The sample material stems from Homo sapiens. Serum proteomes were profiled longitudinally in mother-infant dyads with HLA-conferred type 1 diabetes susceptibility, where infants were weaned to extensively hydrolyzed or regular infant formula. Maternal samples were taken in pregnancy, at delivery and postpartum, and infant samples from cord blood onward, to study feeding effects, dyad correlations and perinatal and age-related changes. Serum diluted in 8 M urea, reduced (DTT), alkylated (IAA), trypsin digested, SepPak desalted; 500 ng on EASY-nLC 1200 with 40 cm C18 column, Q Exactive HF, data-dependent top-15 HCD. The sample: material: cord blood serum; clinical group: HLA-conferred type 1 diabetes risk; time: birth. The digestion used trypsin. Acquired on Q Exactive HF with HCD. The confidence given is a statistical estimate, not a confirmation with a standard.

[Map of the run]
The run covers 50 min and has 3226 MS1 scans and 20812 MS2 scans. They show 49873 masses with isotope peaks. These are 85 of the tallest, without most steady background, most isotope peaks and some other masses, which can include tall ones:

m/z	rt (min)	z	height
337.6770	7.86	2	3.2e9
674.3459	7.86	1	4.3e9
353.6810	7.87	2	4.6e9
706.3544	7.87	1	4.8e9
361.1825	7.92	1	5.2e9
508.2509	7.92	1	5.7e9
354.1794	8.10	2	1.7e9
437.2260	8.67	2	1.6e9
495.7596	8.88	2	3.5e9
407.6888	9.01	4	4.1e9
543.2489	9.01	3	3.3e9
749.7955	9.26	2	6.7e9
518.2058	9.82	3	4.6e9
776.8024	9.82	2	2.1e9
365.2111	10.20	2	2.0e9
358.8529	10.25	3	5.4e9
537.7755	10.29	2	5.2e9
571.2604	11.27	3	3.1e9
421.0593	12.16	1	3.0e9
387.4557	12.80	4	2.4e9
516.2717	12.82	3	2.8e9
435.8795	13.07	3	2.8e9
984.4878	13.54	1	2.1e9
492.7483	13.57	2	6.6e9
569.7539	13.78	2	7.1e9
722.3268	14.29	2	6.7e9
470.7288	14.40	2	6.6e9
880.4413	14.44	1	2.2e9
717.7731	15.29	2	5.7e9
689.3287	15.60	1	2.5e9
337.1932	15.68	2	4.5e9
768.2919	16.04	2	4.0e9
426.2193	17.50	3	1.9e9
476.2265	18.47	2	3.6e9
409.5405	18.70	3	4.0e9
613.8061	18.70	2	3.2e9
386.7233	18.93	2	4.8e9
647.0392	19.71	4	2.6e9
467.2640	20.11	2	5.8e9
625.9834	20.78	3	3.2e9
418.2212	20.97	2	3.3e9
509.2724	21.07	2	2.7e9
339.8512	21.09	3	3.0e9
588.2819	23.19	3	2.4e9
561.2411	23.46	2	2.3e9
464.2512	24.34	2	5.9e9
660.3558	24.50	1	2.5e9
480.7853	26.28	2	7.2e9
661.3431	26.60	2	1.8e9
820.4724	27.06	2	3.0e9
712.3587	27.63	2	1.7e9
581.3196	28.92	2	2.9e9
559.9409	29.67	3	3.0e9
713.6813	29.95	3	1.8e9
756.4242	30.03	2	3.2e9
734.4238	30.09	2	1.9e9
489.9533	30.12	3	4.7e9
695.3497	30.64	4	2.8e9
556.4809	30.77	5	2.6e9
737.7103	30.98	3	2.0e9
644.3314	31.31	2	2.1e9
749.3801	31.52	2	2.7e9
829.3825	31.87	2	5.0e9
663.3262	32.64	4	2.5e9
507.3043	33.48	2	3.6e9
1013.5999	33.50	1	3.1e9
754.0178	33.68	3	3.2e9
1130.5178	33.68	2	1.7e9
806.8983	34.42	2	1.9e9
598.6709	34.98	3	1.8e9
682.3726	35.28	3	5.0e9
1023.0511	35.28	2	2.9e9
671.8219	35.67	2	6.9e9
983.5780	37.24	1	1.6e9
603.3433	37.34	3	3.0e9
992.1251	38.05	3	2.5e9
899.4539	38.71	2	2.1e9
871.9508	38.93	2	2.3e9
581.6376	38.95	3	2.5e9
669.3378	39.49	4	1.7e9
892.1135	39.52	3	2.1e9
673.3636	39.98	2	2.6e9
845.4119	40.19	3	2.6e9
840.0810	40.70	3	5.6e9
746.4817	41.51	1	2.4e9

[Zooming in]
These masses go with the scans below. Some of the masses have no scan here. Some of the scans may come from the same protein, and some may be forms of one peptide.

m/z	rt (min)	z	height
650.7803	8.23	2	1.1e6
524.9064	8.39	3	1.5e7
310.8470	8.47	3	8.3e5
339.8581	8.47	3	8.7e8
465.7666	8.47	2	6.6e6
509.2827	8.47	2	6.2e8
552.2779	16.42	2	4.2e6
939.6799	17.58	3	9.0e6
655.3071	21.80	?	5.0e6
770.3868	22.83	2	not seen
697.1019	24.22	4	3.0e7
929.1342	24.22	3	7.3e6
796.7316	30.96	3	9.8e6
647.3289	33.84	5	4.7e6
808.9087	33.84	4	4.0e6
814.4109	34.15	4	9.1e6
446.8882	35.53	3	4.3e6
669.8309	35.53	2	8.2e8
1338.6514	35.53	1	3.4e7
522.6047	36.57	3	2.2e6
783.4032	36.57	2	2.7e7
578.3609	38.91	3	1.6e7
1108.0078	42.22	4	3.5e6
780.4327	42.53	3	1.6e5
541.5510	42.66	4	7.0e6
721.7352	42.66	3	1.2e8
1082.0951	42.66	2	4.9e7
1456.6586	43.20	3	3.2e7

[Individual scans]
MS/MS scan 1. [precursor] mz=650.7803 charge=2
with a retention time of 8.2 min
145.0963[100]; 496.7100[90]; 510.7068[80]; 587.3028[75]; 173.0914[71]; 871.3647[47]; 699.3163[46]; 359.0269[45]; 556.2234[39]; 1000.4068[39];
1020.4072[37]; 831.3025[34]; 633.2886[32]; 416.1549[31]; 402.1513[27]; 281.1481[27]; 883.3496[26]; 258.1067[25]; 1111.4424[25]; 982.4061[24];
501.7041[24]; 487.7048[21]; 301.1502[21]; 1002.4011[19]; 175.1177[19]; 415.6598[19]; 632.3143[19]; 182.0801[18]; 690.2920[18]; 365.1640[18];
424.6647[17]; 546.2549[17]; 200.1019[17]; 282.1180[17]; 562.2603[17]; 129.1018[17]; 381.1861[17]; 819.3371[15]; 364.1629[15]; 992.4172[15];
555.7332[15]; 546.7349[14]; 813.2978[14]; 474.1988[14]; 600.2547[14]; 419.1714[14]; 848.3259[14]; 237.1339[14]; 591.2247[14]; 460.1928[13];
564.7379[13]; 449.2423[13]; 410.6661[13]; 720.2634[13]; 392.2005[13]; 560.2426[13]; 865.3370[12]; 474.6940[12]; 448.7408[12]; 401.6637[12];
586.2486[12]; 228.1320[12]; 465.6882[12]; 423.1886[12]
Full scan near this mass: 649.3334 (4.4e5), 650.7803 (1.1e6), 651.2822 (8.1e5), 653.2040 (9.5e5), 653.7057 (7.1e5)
Fragment annotation: a2 145.0963 | b2 173.0914 | y1 182.0801 | int(AQ) 200.1019 | int(HV) 237.1339 | int(QE) 258.1067 | y2 281.1481 | int(HGS) 282.1180 | b3 301.1502 | int(GSHV) 381.1861 | b10-H2O++ 501.7041 | b10++ 510.7068 | y10-H2O++ 555.7332 | y10-NH3++ 556.2234 | b11++ 560.2426 | y5 562.2603 | y10++ 564.7379 | y11++ 600.2547 | y6 699.3163 | b9-H2O 865.3370 | y8 871.3647 | b9 883.3496 | a10 992.4172 | y9 1000.4068 | b10-H2O 1002.4011 | b10 1020.4072 | y10-NH3 1111.4424
Plausible peptides:
#1 TAQEGDHGSHVY - 99%
Source protein: Alpha-2-macroglobulin (A2M, P01023)

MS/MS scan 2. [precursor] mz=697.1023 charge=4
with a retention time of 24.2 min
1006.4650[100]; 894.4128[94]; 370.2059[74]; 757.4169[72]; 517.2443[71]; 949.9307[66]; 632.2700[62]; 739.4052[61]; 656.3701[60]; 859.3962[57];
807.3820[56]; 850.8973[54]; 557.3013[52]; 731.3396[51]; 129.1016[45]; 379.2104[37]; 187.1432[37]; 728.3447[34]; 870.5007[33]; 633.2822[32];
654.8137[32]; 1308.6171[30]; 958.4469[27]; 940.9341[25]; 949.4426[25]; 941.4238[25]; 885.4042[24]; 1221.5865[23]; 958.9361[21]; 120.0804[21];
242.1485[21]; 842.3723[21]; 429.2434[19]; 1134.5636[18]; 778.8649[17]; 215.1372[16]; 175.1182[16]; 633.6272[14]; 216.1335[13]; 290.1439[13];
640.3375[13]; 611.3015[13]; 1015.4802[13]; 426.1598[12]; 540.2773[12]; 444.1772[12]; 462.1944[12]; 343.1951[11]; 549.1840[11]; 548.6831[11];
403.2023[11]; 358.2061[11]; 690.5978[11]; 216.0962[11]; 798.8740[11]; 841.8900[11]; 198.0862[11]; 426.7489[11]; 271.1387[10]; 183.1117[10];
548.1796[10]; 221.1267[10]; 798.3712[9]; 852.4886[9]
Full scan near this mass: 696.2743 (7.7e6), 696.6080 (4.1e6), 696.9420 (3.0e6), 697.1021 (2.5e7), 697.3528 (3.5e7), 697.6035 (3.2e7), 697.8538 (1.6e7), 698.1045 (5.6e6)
Fragment annotation: Imm-F 120.0804 | y1 175.1182 | int(TI-CO) 187.1432 | int(QS-H2O) 198.0862 | int(TI) 215.1372 | int(QS) 216.0962 | int(SK) 216.1335 | int(IQ) 242.1485 | int(AAQ) 271.1387 | int(TIQ) 343.1951 | b4 358.2061 | b8-H2O++ 370.2059 | b8++ 379.2104 | y3 403.2023 | b9-H2O++ 426.7489 | b5 429.2434 | y4 517.2443 | b6-NH3 540.2773 | b6 557.3013 | y10++ 611.3015 | y5 632.2700 | y11++ 654.8137 | b7 656.3701 | y12++ 728.3447 | y6 731.3396 | b8-H2O 739.4052 | b8 757.4169 | y13++ 778.8649 | y14-H2O++ 798.3712 | y14-NH3++ 798.8740 | y14++ 807.3820 | y15-H2O++ 841.8900 | y7-NH3 842.3723 | y15++ 850.8973 | b9-H2O 852.4886 | y7 859.3962 | b9 870.5007 | y16-H2O++ 885.4042 | y16++ 894.4128 | y17-H2O++ 949.4426 | y17-NH3++ 949.9307 | y17++ 958.4469 | y8 1006.4650 | y9 1134.5636 | y10 1221.5865 | y11 1308.6171
Plausible peptides:
#1 TGKAAQVTIQSSGTFSSKFQVDNNNR - 99%
Source protein: Alpha-2-macroglobulin (A2M, P01023)

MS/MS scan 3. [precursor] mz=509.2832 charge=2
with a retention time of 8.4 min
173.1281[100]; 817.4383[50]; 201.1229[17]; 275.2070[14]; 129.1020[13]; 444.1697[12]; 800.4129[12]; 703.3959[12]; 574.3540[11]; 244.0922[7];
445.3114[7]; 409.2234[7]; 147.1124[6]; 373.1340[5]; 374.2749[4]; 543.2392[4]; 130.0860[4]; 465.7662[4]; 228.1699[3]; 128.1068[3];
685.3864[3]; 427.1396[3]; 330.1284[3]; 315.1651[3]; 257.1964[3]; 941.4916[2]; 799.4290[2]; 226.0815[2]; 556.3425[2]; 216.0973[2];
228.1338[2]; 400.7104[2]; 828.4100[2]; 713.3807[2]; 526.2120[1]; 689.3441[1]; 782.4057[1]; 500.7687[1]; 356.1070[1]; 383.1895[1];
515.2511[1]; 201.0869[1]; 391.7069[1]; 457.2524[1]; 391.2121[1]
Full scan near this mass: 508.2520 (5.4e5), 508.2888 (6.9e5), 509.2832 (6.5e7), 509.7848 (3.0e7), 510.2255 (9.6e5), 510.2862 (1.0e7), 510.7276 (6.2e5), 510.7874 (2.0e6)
Fragment annotation: y1-H2O 129.1020 | y1-NH3 130.0860 | y1 147.1124 | a2 173.1281 | int(EA) 201.0869 | b2 201.1229 | int(NE-CO) 216.0973 | int(NE-H2O) 226.0815 | int(LN) 228.1338 | int(VK) 228.1699 | int(NE) 244.0922 | y2-H2O 257.1964 | y2 275.2070 | b3 315.1651 | int(EEA) 330.1284 | int(NEE) 373.1340 | y3 374.2749 | y7-NH3++ 400.7104 | y7++ 409.2234 | int(NEEA) 444.1697 | y4 445.3114 | y8-NH3++ 457.2524 | y8++ 465.7662 | p-NH3++ 500.7687 | y5-H2O 556.3425 | y5 574.3540 | y6-H2O 685.3864 | y6 703.3959 | y7-H2O 799.4290 | y7-NH3 800.4129 | y7 817.4383
Plausible peptides:
#1 SLNEEAVKK - 99%
Source protein: Alpha-2-macroglobulin (A2M, P01023)

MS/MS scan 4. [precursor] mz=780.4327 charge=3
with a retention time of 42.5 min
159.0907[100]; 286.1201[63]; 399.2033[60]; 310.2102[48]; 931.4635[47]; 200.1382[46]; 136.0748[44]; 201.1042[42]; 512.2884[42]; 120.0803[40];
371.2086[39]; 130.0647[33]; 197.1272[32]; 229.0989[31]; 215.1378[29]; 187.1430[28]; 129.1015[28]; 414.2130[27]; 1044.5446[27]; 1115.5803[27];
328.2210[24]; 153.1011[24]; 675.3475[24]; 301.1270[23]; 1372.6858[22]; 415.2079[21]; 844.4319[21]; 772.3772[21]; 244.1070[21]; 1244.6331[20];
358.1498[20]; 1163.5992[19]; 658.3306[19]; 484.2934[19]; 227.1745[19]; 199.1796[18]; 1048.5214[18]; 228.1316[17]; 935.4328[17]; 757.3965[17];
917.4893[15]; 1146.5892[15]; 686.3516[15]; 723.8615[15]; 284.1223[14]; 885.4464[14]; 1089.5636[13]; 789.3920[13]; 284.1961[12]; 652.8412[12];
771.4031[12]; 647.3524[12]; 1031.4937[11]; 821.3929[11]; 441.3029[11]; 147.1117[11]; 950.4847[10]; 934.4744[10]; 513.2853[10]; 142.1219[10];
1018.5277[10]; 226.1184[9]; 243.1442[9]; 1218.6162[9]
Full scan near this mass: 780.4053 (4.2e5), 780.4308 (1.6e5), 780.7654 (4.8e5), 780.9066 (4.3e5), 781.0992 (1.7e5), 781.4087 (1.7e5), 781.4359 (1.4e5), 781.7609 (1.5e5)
Fragment annotation: y1-H2O 129.1015 | y1 147.1117 | Imm-W 159.0907 | a2 187.1430 | b2-H2O 197.1272 | b2 215.1378 | b3-H2O 310.2102 | b3 328.2210 | int(INW) 414.2130 | y3 415.2079 | b4 441.3029 | y6 686.3516 | y7 757.3965 | y8 844.4319 | y9 931.4635 | y10 1044.5446 | y11 1115.5803 | y12 1244.6331 | y13 1372.6858
Plausible peptides:
#1 ITLIINWLQEALSSASLAHMK - 99%
Source protein: Apolipoprotein B-100 (APOB, P04114)

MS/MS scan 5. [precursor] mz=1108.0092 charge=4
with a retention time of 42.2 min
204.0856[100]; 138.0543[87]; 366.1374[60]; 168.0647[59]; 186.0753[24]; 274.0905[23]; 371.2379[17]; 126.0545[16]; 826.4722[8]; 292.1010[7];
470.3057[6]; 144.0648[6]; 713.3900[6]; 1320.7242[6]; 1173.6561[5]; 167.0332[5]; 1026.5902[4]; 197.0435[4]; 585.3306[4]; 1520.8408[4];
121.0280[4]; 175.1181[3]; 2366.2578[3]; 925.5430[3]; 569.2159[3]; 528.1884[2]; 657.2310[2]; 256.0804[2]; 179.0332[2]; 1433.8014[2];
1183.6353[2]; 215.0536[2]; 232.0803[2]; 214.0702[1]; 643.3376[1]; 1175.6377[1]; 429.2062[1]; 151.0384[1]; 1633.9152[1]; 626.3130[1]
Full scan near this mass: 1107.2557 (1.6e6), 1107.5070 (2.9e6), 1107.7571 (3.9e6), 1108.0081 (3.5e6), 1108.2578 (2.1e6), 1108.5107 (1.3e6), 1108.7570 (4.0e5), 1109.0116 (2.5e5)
Fragment annotation: no assignments
Plausible peptides: unidentified

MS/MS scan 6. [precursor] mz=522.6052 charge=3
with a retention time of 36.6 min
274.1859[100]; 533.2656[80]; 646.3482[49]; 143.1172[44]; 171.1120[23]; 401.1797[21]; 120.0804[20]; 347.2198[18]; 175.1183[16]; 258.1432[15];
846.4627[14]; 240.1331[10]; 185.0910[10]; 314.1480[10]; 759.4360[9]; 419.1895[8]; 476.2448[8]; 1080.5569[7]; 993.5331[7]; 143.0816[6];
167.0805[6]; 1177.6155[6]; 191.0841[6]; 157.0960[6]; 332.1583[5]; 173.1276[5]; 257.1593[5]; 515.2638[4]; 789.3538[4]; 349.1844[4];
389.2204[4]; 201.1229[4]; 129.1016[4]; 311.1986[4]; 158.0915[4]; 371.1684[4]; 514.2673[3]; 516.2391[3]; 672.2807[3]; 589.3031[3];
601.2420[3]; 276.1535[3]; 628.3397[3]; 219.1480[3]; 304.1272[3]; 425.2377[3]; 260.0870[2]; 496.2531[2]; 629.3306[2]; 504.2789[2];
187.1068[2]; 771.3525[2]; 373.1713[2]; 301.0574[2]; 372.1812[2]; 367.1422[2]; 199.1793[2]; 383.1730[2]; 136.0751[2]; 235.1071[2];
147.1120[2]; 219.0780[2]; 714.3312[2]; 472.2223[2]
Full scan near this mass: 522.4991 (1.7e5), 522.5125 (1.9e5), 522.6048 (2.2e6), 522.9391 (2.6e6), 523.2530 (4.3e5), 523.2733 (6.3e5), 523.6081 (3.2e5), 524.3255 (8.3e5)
Fragment annotation: Imm-F 120.0804 | a2 143.1172 | int(PS-CO) 157.0960 | y1-NH3 158.0915 | int(PS-H2O) 167.0805 | b2 171.1120 | int(SI-CO) 173.1276 | y1 175.1183 | int(PS) 185.0910 | int(VS) 187.1068 | int(SM-CO) 191.0841 | int(SI) 201.1229 | int(SM) 219.0780 | int(SF) 235.1071 | b3-H2O 240.1331 | y2-NH3 257.1593 | b3 258.1432 | int(GSD) 260.0870 | y2 274.1859 | int(PSF-H2O) 314.1480 | int(PSF) 332.1583 | b4-H2O 371.1684 | y3-NH3 372.1812 | int(LGSD) 373.1713 | int(PSFS) 419.1895 | y4 476.2448 | y5-NH3 516.2391 | y5 533.2656 | y6-H2O 628.3397 | y6 646.3482 | y7 759.4360 | b8-H2O 789.3538 | y8 846.4627 | y9 993.5331 | y10 1080.5569
Plausible peptides:
#1 AVSMPSFSILGSDVR - 99%
Source protein: Apolipoprotein B-100 (APOB, P04114)

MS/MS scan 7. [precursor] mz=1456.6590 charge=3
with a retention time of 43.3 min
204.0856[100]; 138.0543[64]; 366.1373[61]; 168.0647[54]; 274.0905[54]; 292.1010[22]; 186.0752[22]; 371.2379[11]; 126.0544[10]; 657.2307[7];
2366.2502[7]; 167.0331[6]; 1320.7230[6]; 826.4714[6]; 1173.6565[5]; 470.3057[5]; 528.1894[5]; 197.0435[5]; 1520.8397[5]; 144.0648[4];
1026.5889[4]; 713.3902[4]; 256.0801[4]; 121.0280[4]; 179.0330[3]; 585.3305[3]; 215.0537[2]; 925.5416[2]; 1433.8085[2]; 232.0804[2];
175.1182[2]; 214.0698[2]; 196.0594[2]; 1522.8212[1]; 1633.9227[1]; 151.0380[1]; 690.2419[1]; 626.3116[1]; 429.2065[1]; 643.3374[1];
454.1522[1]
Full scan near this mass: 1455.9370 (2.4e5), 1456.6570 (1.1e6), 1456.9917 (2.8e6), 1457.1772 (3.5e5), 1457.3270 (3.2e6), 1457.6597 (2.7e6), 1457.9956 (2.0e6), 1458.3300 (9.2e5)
Fragment annotation: no assignments
Plausible peptides: no reliable match

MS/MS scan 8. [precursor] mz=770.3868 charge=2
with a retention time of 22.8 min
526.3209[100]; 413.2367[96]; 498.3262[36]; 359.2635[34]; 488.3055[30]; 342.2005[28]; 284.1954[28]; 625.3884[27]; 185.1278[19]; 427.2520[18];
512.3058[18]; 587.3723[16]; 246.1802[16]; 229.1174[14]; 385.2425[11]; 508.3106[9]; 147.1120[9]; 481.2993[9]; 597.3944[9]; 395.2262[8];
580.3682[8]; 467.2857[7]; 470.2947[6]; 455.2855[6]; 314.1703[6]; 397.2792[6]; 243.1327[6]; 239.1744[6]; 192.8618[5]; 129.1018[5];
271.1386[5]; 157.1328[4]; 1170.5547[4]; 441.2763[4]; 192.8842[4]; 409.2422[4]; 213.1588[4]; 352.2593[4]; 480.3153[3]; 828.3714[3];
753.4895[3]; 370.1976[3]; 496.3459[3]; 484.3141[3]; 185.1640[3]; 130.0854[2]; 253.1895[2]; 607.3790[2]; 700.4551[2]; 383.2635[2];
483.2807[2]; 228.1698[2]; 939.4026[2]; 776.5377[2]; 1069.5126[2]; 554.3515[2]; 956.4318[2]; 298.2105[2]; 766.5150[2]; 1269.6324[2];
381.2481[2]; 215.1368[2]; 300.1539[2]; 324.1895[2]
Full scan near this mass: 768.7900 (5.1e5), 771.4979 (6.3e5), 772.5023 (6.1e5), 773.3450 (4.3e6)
Fragment annotation: y1-H2O 129.1018 | y1-NH3 130.0854 | y1 147.1120 | b3 271.1386 | y8 828.3714 | y9-NH3 939.4026 | y9 956.4318 | y10 1069.5126 | y11 1170.5547 | y12 1269.6324
Plausible peptides:
#1 AAQVTIQSSGTFS(fo)SK - 10%
#2 AAQVTIQSSGTFSS(fo)K - 10%
#3 AAQVTIQSS(fo)GTFSSK - 10%
#4 AAQVTIQS(fo)SGTFSSK - 10%
The fragments leave the site open.
Source protein: Alpha-2-macroglobulin (A2M, P01023), if the peptide is right

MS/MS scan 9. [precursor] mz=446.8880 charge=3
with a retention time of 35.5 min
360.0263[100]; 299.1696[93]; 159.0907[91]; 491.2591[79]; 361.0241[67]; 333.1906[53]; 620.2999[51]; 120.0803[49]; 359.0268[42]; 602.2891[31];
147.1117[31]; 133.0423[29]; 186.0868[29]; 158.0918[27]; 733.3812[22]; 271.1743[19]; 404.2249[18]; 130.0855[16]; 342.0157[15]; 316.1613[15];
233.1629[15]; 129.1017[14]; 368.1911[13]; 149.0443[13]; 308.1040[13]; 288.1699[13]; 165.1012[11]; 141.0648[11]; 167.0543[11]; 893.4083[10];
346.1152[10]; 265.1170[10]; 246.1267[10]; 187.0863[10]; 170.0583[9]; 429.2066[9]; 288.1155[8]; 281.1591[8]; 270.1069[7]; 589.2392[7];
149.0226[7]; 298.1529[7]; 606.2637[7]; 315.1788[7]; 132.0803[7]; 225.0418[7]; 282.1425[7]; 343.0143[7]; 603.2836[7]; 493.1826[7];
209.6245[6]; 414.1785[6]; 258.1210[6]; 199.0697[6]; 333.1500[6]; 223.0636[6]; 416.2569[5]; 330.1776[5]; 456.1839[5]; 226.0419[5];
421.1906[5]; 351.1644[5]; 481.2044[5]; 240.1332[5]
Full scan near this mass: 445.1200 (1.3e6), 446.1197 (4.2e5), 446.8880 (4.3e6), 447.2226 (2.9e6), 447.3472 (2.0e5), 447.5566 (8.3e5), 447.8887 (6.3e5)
Fragment annotation: Imm-F 120.0803 | y1-H2O 129.1017 | y1-NH3 130.0855 | Imm-C(cam) 133.0423 | y1 147.1117 | a2 158.0918 | Imm-W 159.0907 | b2 186.0868 | int(AW) 258.1210 | int(ESA-H2O) 270.1069 | a3 271.1743 | b3-H2O 281.1591 | b3-NH3 282.1425 | int(ESA) 288.1155 | b3 299.1696 | int(FC(cam)) 308.1040 | y2-H2O 315.1788 | y2-NH3 316.1613 | y2 333.1906 | y3 404.2249 | int(LFC(cam)) 421.1906 | b4-NH3 429.2066 | y4 491.2591 | b5-NH3 589.2392 | y5-H2O 602.2891 | b5 606.2637 | y5 620.2999 | y6 733.3812 | y7 893.4083
Plausible peptides:
#1 NALFC(cam)LESAWK - 99%
Source protein: Alpha-2-macroglobulin (A2M, P01023)

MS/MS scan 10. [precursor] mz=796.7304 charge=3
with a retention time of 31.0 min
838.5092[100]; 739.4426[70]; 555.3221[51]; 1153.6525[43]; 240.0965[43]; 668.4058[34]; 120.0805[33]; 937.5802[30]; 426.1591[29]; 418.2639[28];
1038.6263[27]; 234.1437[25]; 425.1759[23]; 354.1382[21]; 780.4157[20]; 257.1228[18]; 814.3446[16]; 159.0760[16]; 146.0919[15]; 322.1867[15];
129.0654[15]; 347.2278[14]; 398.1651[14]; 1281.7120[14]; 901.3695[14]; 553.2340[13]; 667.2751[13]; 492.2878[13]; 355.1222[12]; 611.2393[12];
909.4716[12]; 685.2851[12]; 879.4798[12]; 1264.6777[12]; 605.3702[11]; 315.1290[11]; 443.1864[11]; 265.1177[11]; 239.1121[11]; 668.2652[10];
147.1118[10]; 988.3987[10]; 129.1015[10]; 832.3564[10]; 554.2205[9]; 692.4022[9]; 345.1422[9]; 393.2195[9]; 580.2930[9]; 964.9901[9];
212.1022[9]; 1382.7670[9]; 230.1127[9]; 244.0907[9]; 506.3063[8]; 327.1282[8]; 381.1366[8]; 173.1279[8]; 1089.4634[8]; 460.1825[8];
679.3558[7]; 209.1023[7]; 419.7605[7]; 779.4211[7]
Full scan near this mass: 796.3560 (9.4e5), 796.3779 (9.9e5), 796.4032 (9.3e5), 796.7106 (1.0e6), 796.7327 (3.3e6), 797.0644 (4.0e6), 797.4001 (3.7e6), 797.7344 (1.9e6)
Fragment annotation: Imm-F 120.0805 | y1-H2O 129.1015 | y1 147.1118 | int(HA) 209.1023 | int(TQ-H2O) 212.1022 | int(TQ) 230.1127 | y2 234.1437 | b2-H2O 239.1121 | b2-NH3 240.0965 | int(QN(deam)) 244.0907 | b2 257.1228 | int(QN(deam)A) 315.1290 | int(ALH) 322.1867 | y3 347.2278 | b3-H2O 354.1382 | b3-NH3 355.1222 | int(ALHA) 393.2195 | y4 418.2639 | y8++ 419.7605 | b4-H2O 425.1759 | b4-NH3 426.1591 | b4 443.1864 | b5-H2O 553.2340 | b5-NH3 554.2205 | y5 555.3221 | b6-NH3 611.2393 | b7-H2O 667.2751 | b7-NH3 668.2652 | y6 668.4058 | b7 685.2851 | y7 739.4426 | b8-H2O 814.3446 | b8 832.3564 | y8 838.5092 | b9-H2O 901.3695 | y18++ 909.4716 | y9 937.5802 | y19-NH3++ 964.9901 | b10-H2O 988.3987 | y10 1038.6263 | b11-H2O 1089.4634 | y11 1153.6525 | y12-NH3 1264.6777 | y12 1281.7120 | y13 1382.7670
Plausible peptides:
#1 QQN(deam)AQGGFSSTQDTVVALHALSK - 99%
Source protein: Alpha-2-macroglobulin (A2M, P01023)

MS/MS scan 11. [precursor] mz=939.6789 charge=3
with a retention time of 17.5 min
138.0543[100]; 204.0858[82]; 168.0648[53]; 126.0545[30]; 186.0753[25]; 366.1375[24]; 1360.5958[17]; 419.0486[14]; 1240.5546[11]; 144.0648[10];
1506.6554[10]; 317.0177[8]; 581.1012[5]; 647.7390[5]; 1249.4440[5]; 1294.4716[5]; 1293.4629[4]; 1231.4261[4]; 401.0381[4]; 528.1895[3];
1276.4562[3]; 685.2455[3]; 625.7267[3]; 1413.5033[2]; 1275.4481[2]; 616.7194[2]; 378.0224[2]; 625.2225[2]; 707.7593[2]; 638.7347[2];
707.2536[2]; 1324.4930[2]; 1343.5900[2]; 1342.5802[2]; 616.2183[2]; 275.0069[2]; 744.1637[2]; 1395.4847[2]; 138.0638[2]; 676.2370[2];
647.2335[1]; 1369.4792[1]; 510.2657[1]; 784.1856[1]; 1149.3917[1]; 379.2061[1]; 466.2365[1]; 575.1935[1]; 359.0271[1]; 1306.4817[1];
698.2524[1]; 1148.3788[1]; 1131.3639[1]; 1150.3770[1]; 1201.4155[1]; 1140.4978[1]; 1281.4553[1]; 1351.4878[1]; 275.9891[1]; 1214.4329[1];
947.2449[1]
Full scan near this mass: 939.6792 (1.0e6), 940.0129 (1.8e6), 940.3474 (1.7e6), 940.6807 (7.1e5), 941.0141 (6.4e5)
Fragment annotation: no assignments
Plausible peptides: unidentified

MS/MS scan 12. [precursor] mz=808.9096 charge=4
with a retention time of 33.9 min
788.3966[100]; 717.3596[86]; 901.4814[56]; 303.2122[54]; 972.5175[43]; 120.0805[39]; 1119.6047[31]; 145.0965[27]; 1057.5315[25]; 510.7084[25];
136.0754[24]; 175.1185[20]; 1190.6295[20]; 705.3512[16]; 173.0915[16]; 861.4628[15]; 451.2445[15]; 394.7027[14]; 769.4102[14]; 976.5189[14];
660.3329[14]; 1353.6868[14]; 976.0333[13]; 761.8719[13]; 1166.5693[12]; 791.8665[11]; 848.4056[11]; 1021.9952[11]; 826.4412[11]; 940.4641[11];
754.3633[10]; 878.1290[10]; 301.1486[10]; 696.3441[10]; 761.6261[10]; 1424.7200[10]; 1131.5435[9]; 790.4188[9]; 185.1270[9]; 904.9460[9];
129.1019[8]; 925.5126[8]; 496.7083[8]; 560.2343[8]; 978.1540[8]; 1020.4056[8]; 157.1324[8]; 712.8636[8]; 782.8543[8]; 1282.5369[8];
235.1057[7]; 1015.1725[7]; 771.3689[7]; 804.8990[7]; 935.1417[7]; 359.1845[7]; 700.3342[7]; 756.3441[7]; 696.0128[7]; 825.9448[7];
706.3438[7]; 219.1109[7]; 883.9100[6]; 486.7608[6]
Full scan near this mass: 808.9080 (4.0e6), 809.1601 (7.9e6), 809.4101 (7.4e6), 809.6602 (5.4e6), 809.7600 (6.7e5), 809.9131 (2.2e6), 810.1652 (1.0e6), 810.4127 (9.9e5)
Relative to scan 1, this peptide measures about 1932.06 Da heavier. The peaks in common include scan 1's b2, b3, b10, b10++ and b11++.
Fragment annotation: Imm-F 120.0805 | Imm-Y 136.0754 | a2 145.0965 | int(AL-CO) 157.1324 | b2 173.0915 | y1 175.1185 | int(AL) 185.1270 | int(AF) 219.1109 | int(AY) 235.1057 | b3 301.1486 | y2 303.2122 | y6++ 359.1845 | y7++ 394.7027 | y8++ 451.2445 | y9++ 486.7608 | b10++ 510.7084 | b11++ 560.2343 | y5 660.3329 | y6-NH3 700.3342 | b20+++ 705.3512 | y13++ 712.8636 | y6 717.3596 | b21+++ 754.3633 | b14++ 756.3441 | y14++ 769.4102 | y7-NH3 771.3689 | b15-H2O++ 782.8543 | y7 788.3966 | b15++ 791.8665 | y15++ 825.9448 | y15++ 13C 826.4412 | b16++ 848.4056 | y16++ 861.4628 | y8 901.4814 | b17++ 904.9460 | y17++ 925.5126 | y26+++ 935.1417 | b18++ 940.4641 | y9 972.5175 | y18++ 976.0333 | y27+++ 978.1540 | b10 1020.4056 | b19++ 1021.9952 | b22++ 1166.5693 | y11 1190.6295 | b12 1282.5369 | y12 1353.6868 | y13 1424.7200
Plausible peptides:
#1 TAQEGDHGSHVYTKALLAYAFALAGNQDKR - 99%
Source protein: Alpha-2-macroglobulin (A2M, P01023)

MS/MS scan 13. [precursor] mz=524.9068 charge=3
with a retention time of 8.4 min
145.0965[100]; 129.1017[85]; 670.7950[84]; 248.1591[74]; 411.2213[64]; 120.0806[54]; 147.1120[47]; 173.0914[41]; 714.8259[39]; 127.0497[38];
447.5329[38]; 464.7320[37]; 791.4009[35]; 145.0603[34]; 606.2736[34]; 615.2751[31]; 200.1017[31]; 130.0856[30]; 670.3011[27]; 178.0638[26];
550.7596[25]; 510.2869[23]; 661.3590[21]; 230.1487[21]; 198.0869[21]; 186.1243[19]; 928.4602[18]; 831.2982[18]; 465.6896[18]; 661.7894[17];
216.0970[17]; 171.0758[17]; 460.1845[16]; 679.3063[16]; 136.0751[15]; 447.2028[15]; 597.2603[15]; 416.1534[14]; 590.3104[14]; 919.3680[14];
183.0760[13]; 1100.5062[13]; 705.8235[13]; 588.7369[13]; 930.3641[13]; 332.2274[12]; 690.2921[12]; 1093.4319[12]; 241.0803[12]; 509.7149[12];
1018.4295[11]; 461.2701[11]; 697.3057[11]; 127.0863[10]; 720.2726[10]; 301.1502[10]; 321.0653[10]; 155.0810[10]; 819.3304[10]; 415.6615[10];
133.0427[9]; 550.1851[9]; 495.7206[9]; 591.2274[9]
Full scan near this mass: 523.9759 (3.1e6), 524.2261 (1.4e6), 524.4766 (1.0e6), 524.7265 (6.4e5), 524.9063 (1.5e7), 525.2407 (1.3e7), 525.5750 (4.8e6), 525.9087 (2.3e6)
Fragment annotation: y1-H2O 129.1017 | y1-NH3 130.0856 | Imm-Y 136.0751 | b1 145.0603 | y1 147.1120 | b2-H2O 198.0869 | int(AQ) 200.1017 | b2 216.0970 | y2-H2O 230.1487 | y2 248.1591 | y3 411.2213 | y8++ 464.7320 | y4 510.2869 | y10++ 550.7596 | y11-H2O++ 606.2736 | y11++ 615.2751 | y12-H2O++ 670.3011 | y12-NH3++ 670.7950 | y12++ 679.3063 | y13-H2O++ 705.8235 | y13++ 714.8259 | y7 791.4009 | y8 928.4602 | y10 1100.5062
Plausible peptides:
#1 (carb)-TAQEGDHGSHVYTK - 80%
Source protein: Alpha-2-macroglobulin (A2M, P01023), if the peptide is right

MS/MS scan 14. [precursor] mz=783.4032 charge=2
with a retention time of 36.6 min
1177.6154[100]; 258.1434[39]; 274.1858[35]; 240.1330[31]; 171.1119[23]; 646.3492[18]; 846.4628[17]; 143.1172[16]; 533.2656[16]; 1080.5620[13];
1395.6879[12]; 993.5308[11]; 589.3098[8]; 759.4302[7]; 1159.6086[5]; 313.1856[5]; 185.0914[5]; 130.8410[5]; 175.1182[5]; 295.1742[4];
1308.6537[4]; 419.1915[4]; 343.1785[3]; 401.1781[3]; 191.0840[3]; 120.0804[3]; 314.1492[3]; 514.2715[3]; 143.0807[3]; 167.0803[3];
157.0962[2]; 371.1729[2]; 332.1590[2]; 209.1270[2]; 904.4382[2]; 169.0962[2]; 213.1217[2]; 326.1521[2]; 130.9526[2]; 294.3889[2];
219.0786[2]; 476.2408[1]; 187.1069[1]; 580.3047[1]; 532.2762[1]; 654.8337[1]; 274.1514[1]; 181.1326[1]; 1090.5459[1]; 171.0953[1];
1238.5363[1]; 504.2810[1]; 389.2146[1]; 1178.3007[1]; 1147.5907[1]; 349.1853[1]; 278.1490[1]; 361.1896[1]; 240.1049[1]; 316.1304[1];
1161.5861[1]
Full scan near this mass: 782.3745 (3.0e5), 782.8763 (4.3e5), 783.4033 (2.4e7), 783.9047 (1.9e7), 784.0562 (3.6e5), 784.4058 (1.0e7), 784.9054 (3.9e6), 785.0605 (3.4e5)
The same neutral mass as scan 6, in a different charge state and at about the same time. Recurring here: that scan's y2, y4, y5, y6, y7, y8, y9 and y10.
Fragment annotation: Imm-F 120.0804 | a2 143.1172 | int(PS-CO) 157.0962 | int(PS-H2O) 167.0803 | int(VS-H2O) 169.0962 | b2 171.1119 | y1 175.1182 | int(PS) 185.0914 | int(VS) 187.1069 | int(SM-CO) 191.0840 | int(SM) 219.0786 | b3-H2O 240.1330 | b3 258.1434 | y2 274.1858 | int(PSF-H2O) 314.1492 | int(SMP) 316.1304 | int(PSF) 332.1590 | b4-H2O 371.1729 | y3 389.2146 | int(PSFS) 419.1915 | y4 476.2408 | y10-NH3++ 532.2762 | y5 533.2656 | y11-H2O++ 580.3047 | y11++ 589.3098 | y6 646.3492 | y12++ 654.8337 | y7 759.4302 | y8 846.4628 | y9 993.5308 | y10 1080.5620 | b11 1090.5459 | y11-H2O 1159.6086 | y11 1177.6154 | y12 1308.6537 | y13 1395.6879
Plausible peptides:
#1 AVSMPSFSILGSDVR - 99%
Source protein: Apolipoprotein B-100 (APOB, P04114)

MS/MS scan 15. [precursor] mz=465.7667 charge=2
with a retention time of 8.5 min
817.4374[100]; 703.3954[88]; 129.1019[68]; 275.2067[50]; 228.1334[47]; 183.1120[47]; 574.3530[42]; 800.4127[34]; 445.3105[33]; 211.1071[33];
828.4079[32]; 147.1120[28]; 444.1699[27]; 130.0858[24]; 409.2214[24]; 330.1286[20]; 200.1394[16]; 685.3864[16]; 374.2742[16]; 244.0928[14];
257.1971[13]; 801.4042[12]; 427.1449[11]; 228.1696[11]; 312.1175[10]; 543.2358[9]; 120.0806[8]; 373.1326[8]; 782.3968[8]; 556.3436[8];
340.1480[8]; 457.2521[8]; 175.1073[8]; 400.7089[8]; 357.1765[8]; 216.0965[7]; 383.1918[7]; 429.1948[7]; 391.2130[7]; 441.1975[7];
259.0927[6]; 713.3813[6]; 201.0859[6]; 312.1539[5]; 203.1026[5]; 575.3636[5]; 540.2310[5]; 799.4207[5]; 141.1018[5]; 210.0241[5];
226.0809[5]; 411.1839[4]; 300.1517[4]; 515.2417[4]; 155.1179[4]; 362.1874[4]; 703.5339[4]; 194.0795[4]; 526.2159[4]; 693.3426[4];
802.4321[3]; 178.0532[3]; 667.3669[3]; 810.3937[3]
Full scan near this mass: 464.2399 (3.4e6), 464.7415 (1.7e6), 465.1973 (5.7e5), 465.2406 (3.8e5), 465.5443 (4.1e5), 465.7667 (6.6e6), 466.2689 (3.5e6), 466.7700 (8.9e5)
Relative to scan 3, this peptide measures about 87.03 Da lighter. The two peak together, so the shorter may have broken off the longer in the ion source. Shared peaks include that scan's y1, y2, y3, y4, y5, y6, y7 and y7++. Shifted by that mass: that scan's b3 to 228.1334 (b2 here).
Fragment annotation: y1-H2O 129.1019 | y1-NH3 130.0858 | y1 147.1120 | a2 200.1394 | int(EA) 201.0859 | b2-NH3 211.1071 | int(NE-CO) 216.0965 | int(NE-H2O) 226.0809 | b2 228.1334 | int(VK) 228.1696 | int(NE) 244.0928 | y2-H2O 257.1971 | int(EE) 259.0927 | y2 275.2067 | int(EAV) 300.1517 | int(EEA-H2O) 312.1175 | int(EEA) 330.1286 | b3-NH3 340.1480 | b3 357.1765 | int(NEE) 373.1326 | y3 374.2742 | y7-NH3++ 400.7089 | y7++ 409.2214 | int(EEAV) 429.1948 | int(NEEA) 444.1699 | y4 445.3105 | p-NH3++ 457.2521 | b5-NH3 540.2310 | y5-H2O 556.3436 | y5 574.3530 | y6-H2O 685.3864 | y6 703.3954 | y7-H2O 799.4207 | y7-NH3 800.4127 | y7 817.4374
Plausible peptides:
#1 LNEEAVKK - 99%
Source protein: Alpha-2-macroglobulin (A2M, P01023)

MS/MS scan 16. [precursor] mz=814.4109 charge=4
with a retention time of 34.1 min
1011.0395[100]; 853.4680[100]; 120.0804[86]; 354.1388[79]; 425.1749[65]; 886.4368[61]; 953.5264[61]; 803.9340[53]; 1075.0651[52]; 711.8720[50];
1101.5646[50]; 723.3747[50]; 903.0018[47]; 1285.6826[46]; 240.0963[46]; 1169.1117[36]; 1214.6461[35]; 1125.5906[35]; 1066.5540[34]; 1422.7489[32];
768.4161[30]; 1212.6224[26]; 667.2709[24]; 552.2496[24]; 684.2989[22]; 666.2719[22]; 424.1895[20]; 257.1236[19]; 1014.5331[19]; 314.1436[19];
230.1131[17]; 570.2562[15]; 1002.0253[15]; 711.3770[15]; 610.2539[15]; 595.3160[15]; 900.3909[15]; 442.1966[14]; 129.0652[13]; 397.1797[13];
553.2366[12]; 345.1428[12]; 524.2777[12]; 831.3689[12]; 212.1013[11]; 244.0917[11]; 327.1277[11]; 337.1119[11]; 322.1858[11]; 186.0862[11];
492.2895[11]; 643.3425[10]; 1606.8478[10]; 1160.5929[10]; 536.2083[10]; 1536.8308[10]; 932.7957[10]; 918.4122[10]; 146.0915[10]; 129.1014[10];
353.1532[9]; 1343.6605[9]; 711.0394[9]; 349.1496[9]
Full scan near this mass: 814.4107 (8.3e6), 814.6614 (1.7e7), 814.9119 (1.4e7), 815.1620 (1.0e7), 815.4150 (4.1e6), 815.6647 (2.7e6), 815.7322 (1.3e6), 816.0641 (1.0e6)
Fragment annotation: Imm-F 120.0804 | int(GA) 129.0652 | int(NA) 186.0862 | int(TQ-H2O) 212.1013 | int(TQ) 230.1131 | b2-NH3 240.0963 | int(QD) 244.0917 | b2 257.1236 | int(QNA) 314.1436 | int(ALH) 322.1858 | int(GGFS) 349.1496 | b3-H2O 353.1532 | b3-NH3 354.1388 | b4-H2O 424.1895 | b4-NH3 425.1749 | b4 442.1966 | y4 524.2777 | b5-H2O 552.2496 | b5-NH3 553.2366 | b5 570.2562 | y5 595.3160 | b6-NH3 610.2539 | y12++ 643.3425 | b7-NH3 667.2709 | b7 684.2989 | y13++ 711.8720 | y7 723.3747 | y14++ 768.4161 | y15++ 803.9340 | b8 831.3689 | y16++ 853.4680 | y8 886.4368 | b9-H2O 900.3909 | y17++ 903.0018 | y18++ 953.5264 | y19-H2O++ 1002.0253 | y19++ 1011.0395 | y9 1014.5331 | y20-NH3++ 1066.5540 | y20++ 1075.0651 | y10 1101.5646 | y21++ 1125.5906 | y22-NH3++ 1160.5929 | y22++ 1169.1117 | y23++ 1212.6224 | y11 1214.6461 | y12 1285.6826 | y13 1422.7489 | y15 1606.8478
Plausible peptides:
#1 QQNAQGGFSSTQDTVVALHALSKYGAATFTR - 99%
Source protein: Alpha-2-macroglobulin (A2M, P01023)

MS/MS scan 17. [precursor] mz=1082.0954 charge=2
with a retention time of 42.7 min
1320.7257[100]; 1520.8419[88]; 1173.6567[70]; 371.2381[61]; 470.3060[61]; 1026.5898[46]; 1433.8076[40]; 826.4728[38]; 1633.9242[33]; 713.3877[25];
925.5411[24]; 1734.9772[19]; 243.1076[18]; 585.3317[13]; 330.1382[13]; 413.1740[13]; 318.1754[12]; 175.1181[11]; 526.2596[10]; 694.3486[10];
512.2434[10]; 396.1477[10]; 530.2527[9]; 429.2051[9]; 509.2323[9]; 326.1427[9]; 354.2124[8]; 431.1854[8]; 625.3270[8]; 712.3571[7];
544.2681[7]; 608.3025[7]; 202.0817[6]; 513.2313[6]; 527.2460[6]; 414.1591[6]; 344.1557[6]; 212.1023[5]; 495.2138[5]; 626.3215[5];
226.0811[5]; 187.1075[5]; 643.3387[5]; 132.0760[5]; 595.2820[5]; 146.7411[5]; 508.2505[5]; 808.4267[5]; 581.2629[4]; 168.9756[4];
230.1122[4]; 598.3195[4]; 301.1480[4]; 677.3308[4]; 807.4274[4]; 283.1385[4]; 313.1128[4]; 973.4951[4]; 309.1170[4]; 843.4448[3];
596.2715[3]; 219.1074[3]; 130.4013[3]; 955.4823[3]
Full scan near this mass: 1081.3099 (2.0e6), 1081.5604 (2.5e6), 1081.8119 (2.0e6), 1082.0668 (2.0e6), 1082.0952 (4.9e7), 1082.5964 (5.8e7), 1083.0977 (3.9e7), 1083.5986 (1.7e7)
Fragment annotation: y1 175.1181 | b2 187.1075 | int(SN) 202.0817 | int(QT-H2O) 212.1023 | int(QT) 230.1122 | int(NQ) 243.1076 | b3-H2O 283.1385 | b3 301.1480 | int(NQT-H2O) 326.1427 | int(SNQ) 330.1382 | int(NQT) 344.1557 | y3-NH3 354.2124 | y3 371.2381 | b4 429.2051 | int(SNQT) 431.1854 | y4 470.3060 | b5-H2O 512.2434 | b5-NH3 513.2313 | b5 530.2527 | y5 585.3317 | b6-H2O 625.3270 | b6 643.3387 | b7-H2O 712.3571 | y6 713.3877 | y7 826.4728 | b8 843.4448 | y8 925.5411 | b9-NH3 973.4951 | y9 1026.5898 | y10 1173.6567 | y11 1320.7257 | y12 1433.8076 | y13 1520.8419 | y14 1633.9242 | y15 1734.9772
Plausible peptides:
#1 VSNQTLSLFFTVLQDVPVR - 99%
Source protein: Alpha-2-macroglobulin (A2M, P01023)

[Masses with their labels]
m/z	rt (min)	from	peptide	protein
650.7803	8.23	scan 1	TAQEGDHGSHVY	A2M
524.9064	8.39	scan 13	(carb)-TAQEGDHGSHVYTK (uncertain)	A2M, if the peptide is right
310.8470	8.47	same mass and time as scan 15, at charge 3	LNEEAVKK	A2M
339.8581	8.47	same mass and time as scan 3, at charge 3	SLNEEAVKK	A2M
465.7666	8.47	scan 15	LNEEAVKK	A2M
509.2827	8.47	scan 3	SLNEEAVKK	A2M
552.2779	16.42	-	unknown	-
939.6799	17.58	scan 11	unknown	-
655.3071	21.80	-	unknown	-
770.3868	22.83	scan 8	AAQVTIQSSGTFS(fo)SK (only a guess)	A2M, if the peptide is right
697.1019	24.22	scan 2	TGKAAQVTIQSSGTFSSKFQVDNNNR	A2M
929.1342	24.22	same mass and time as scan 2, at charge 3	TGKAAQVTIQSSGTFSSKFQVDNNNR	A2M
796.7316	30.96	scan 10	QQN(deam)AQGGFSSTQDTVVALHALSK	A2M
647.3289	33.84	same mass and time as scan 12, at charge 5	TAQEGDHGSHVYTKALLAYAFALAGNQDKR	A2M
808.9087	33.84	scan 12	TAQEGDHGSHVYTKALLAYAFALAGNQDKR	A2M
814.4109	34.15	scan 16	QQNAQGGFSSTQDTVVALHALSKYGAATFTR	A2M
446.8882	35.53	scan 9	NALFC(cam)LESAWK	A2M
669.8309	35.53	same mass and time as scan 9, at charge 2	NALFC(cam)LESAWK	A2M
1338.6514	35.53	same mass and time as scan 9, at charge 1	NALFC(cam)LESAWK	A2M
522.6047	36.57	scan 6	AVSMPSFSILGSDVR	APOB
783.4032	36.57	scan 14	AVSMPSFSILGSDVR	APOB
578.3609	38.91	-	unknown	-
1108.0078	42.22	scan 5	unknown	-
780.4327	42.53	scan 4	ITLIINWLQEALSSASLAHMK	APOB
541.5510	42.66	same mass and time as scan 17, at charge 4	VSNQTLSLFFTVLQDVPVR	A2M
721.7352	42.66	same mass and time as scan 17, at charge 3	VSNQTLSLFFTVLQDVPVR	A2M
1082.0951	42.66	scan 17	VSNQTLSLFFTVLQDVPVR	A2M
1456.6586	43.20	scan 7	unknown	-

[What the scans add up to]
- Scans 1, 2, 3, 9, 10, 12, 15, 16 and 17: 9 peptides of Alpha-2-macroglobulin (A2M, P01023). These scans cover residues 1123-1163, 1169-1177, 1241-1297 and 1422-1440 of its 1474 residues. Scans 8 and 13 may belong here too.
- Scans 4, 6 and 14: 2 peptides of Apolipoprotein B-100 (APOB, P04114). These scans cover residues 2489-2509 and 3277-3291 of its 4563 residues.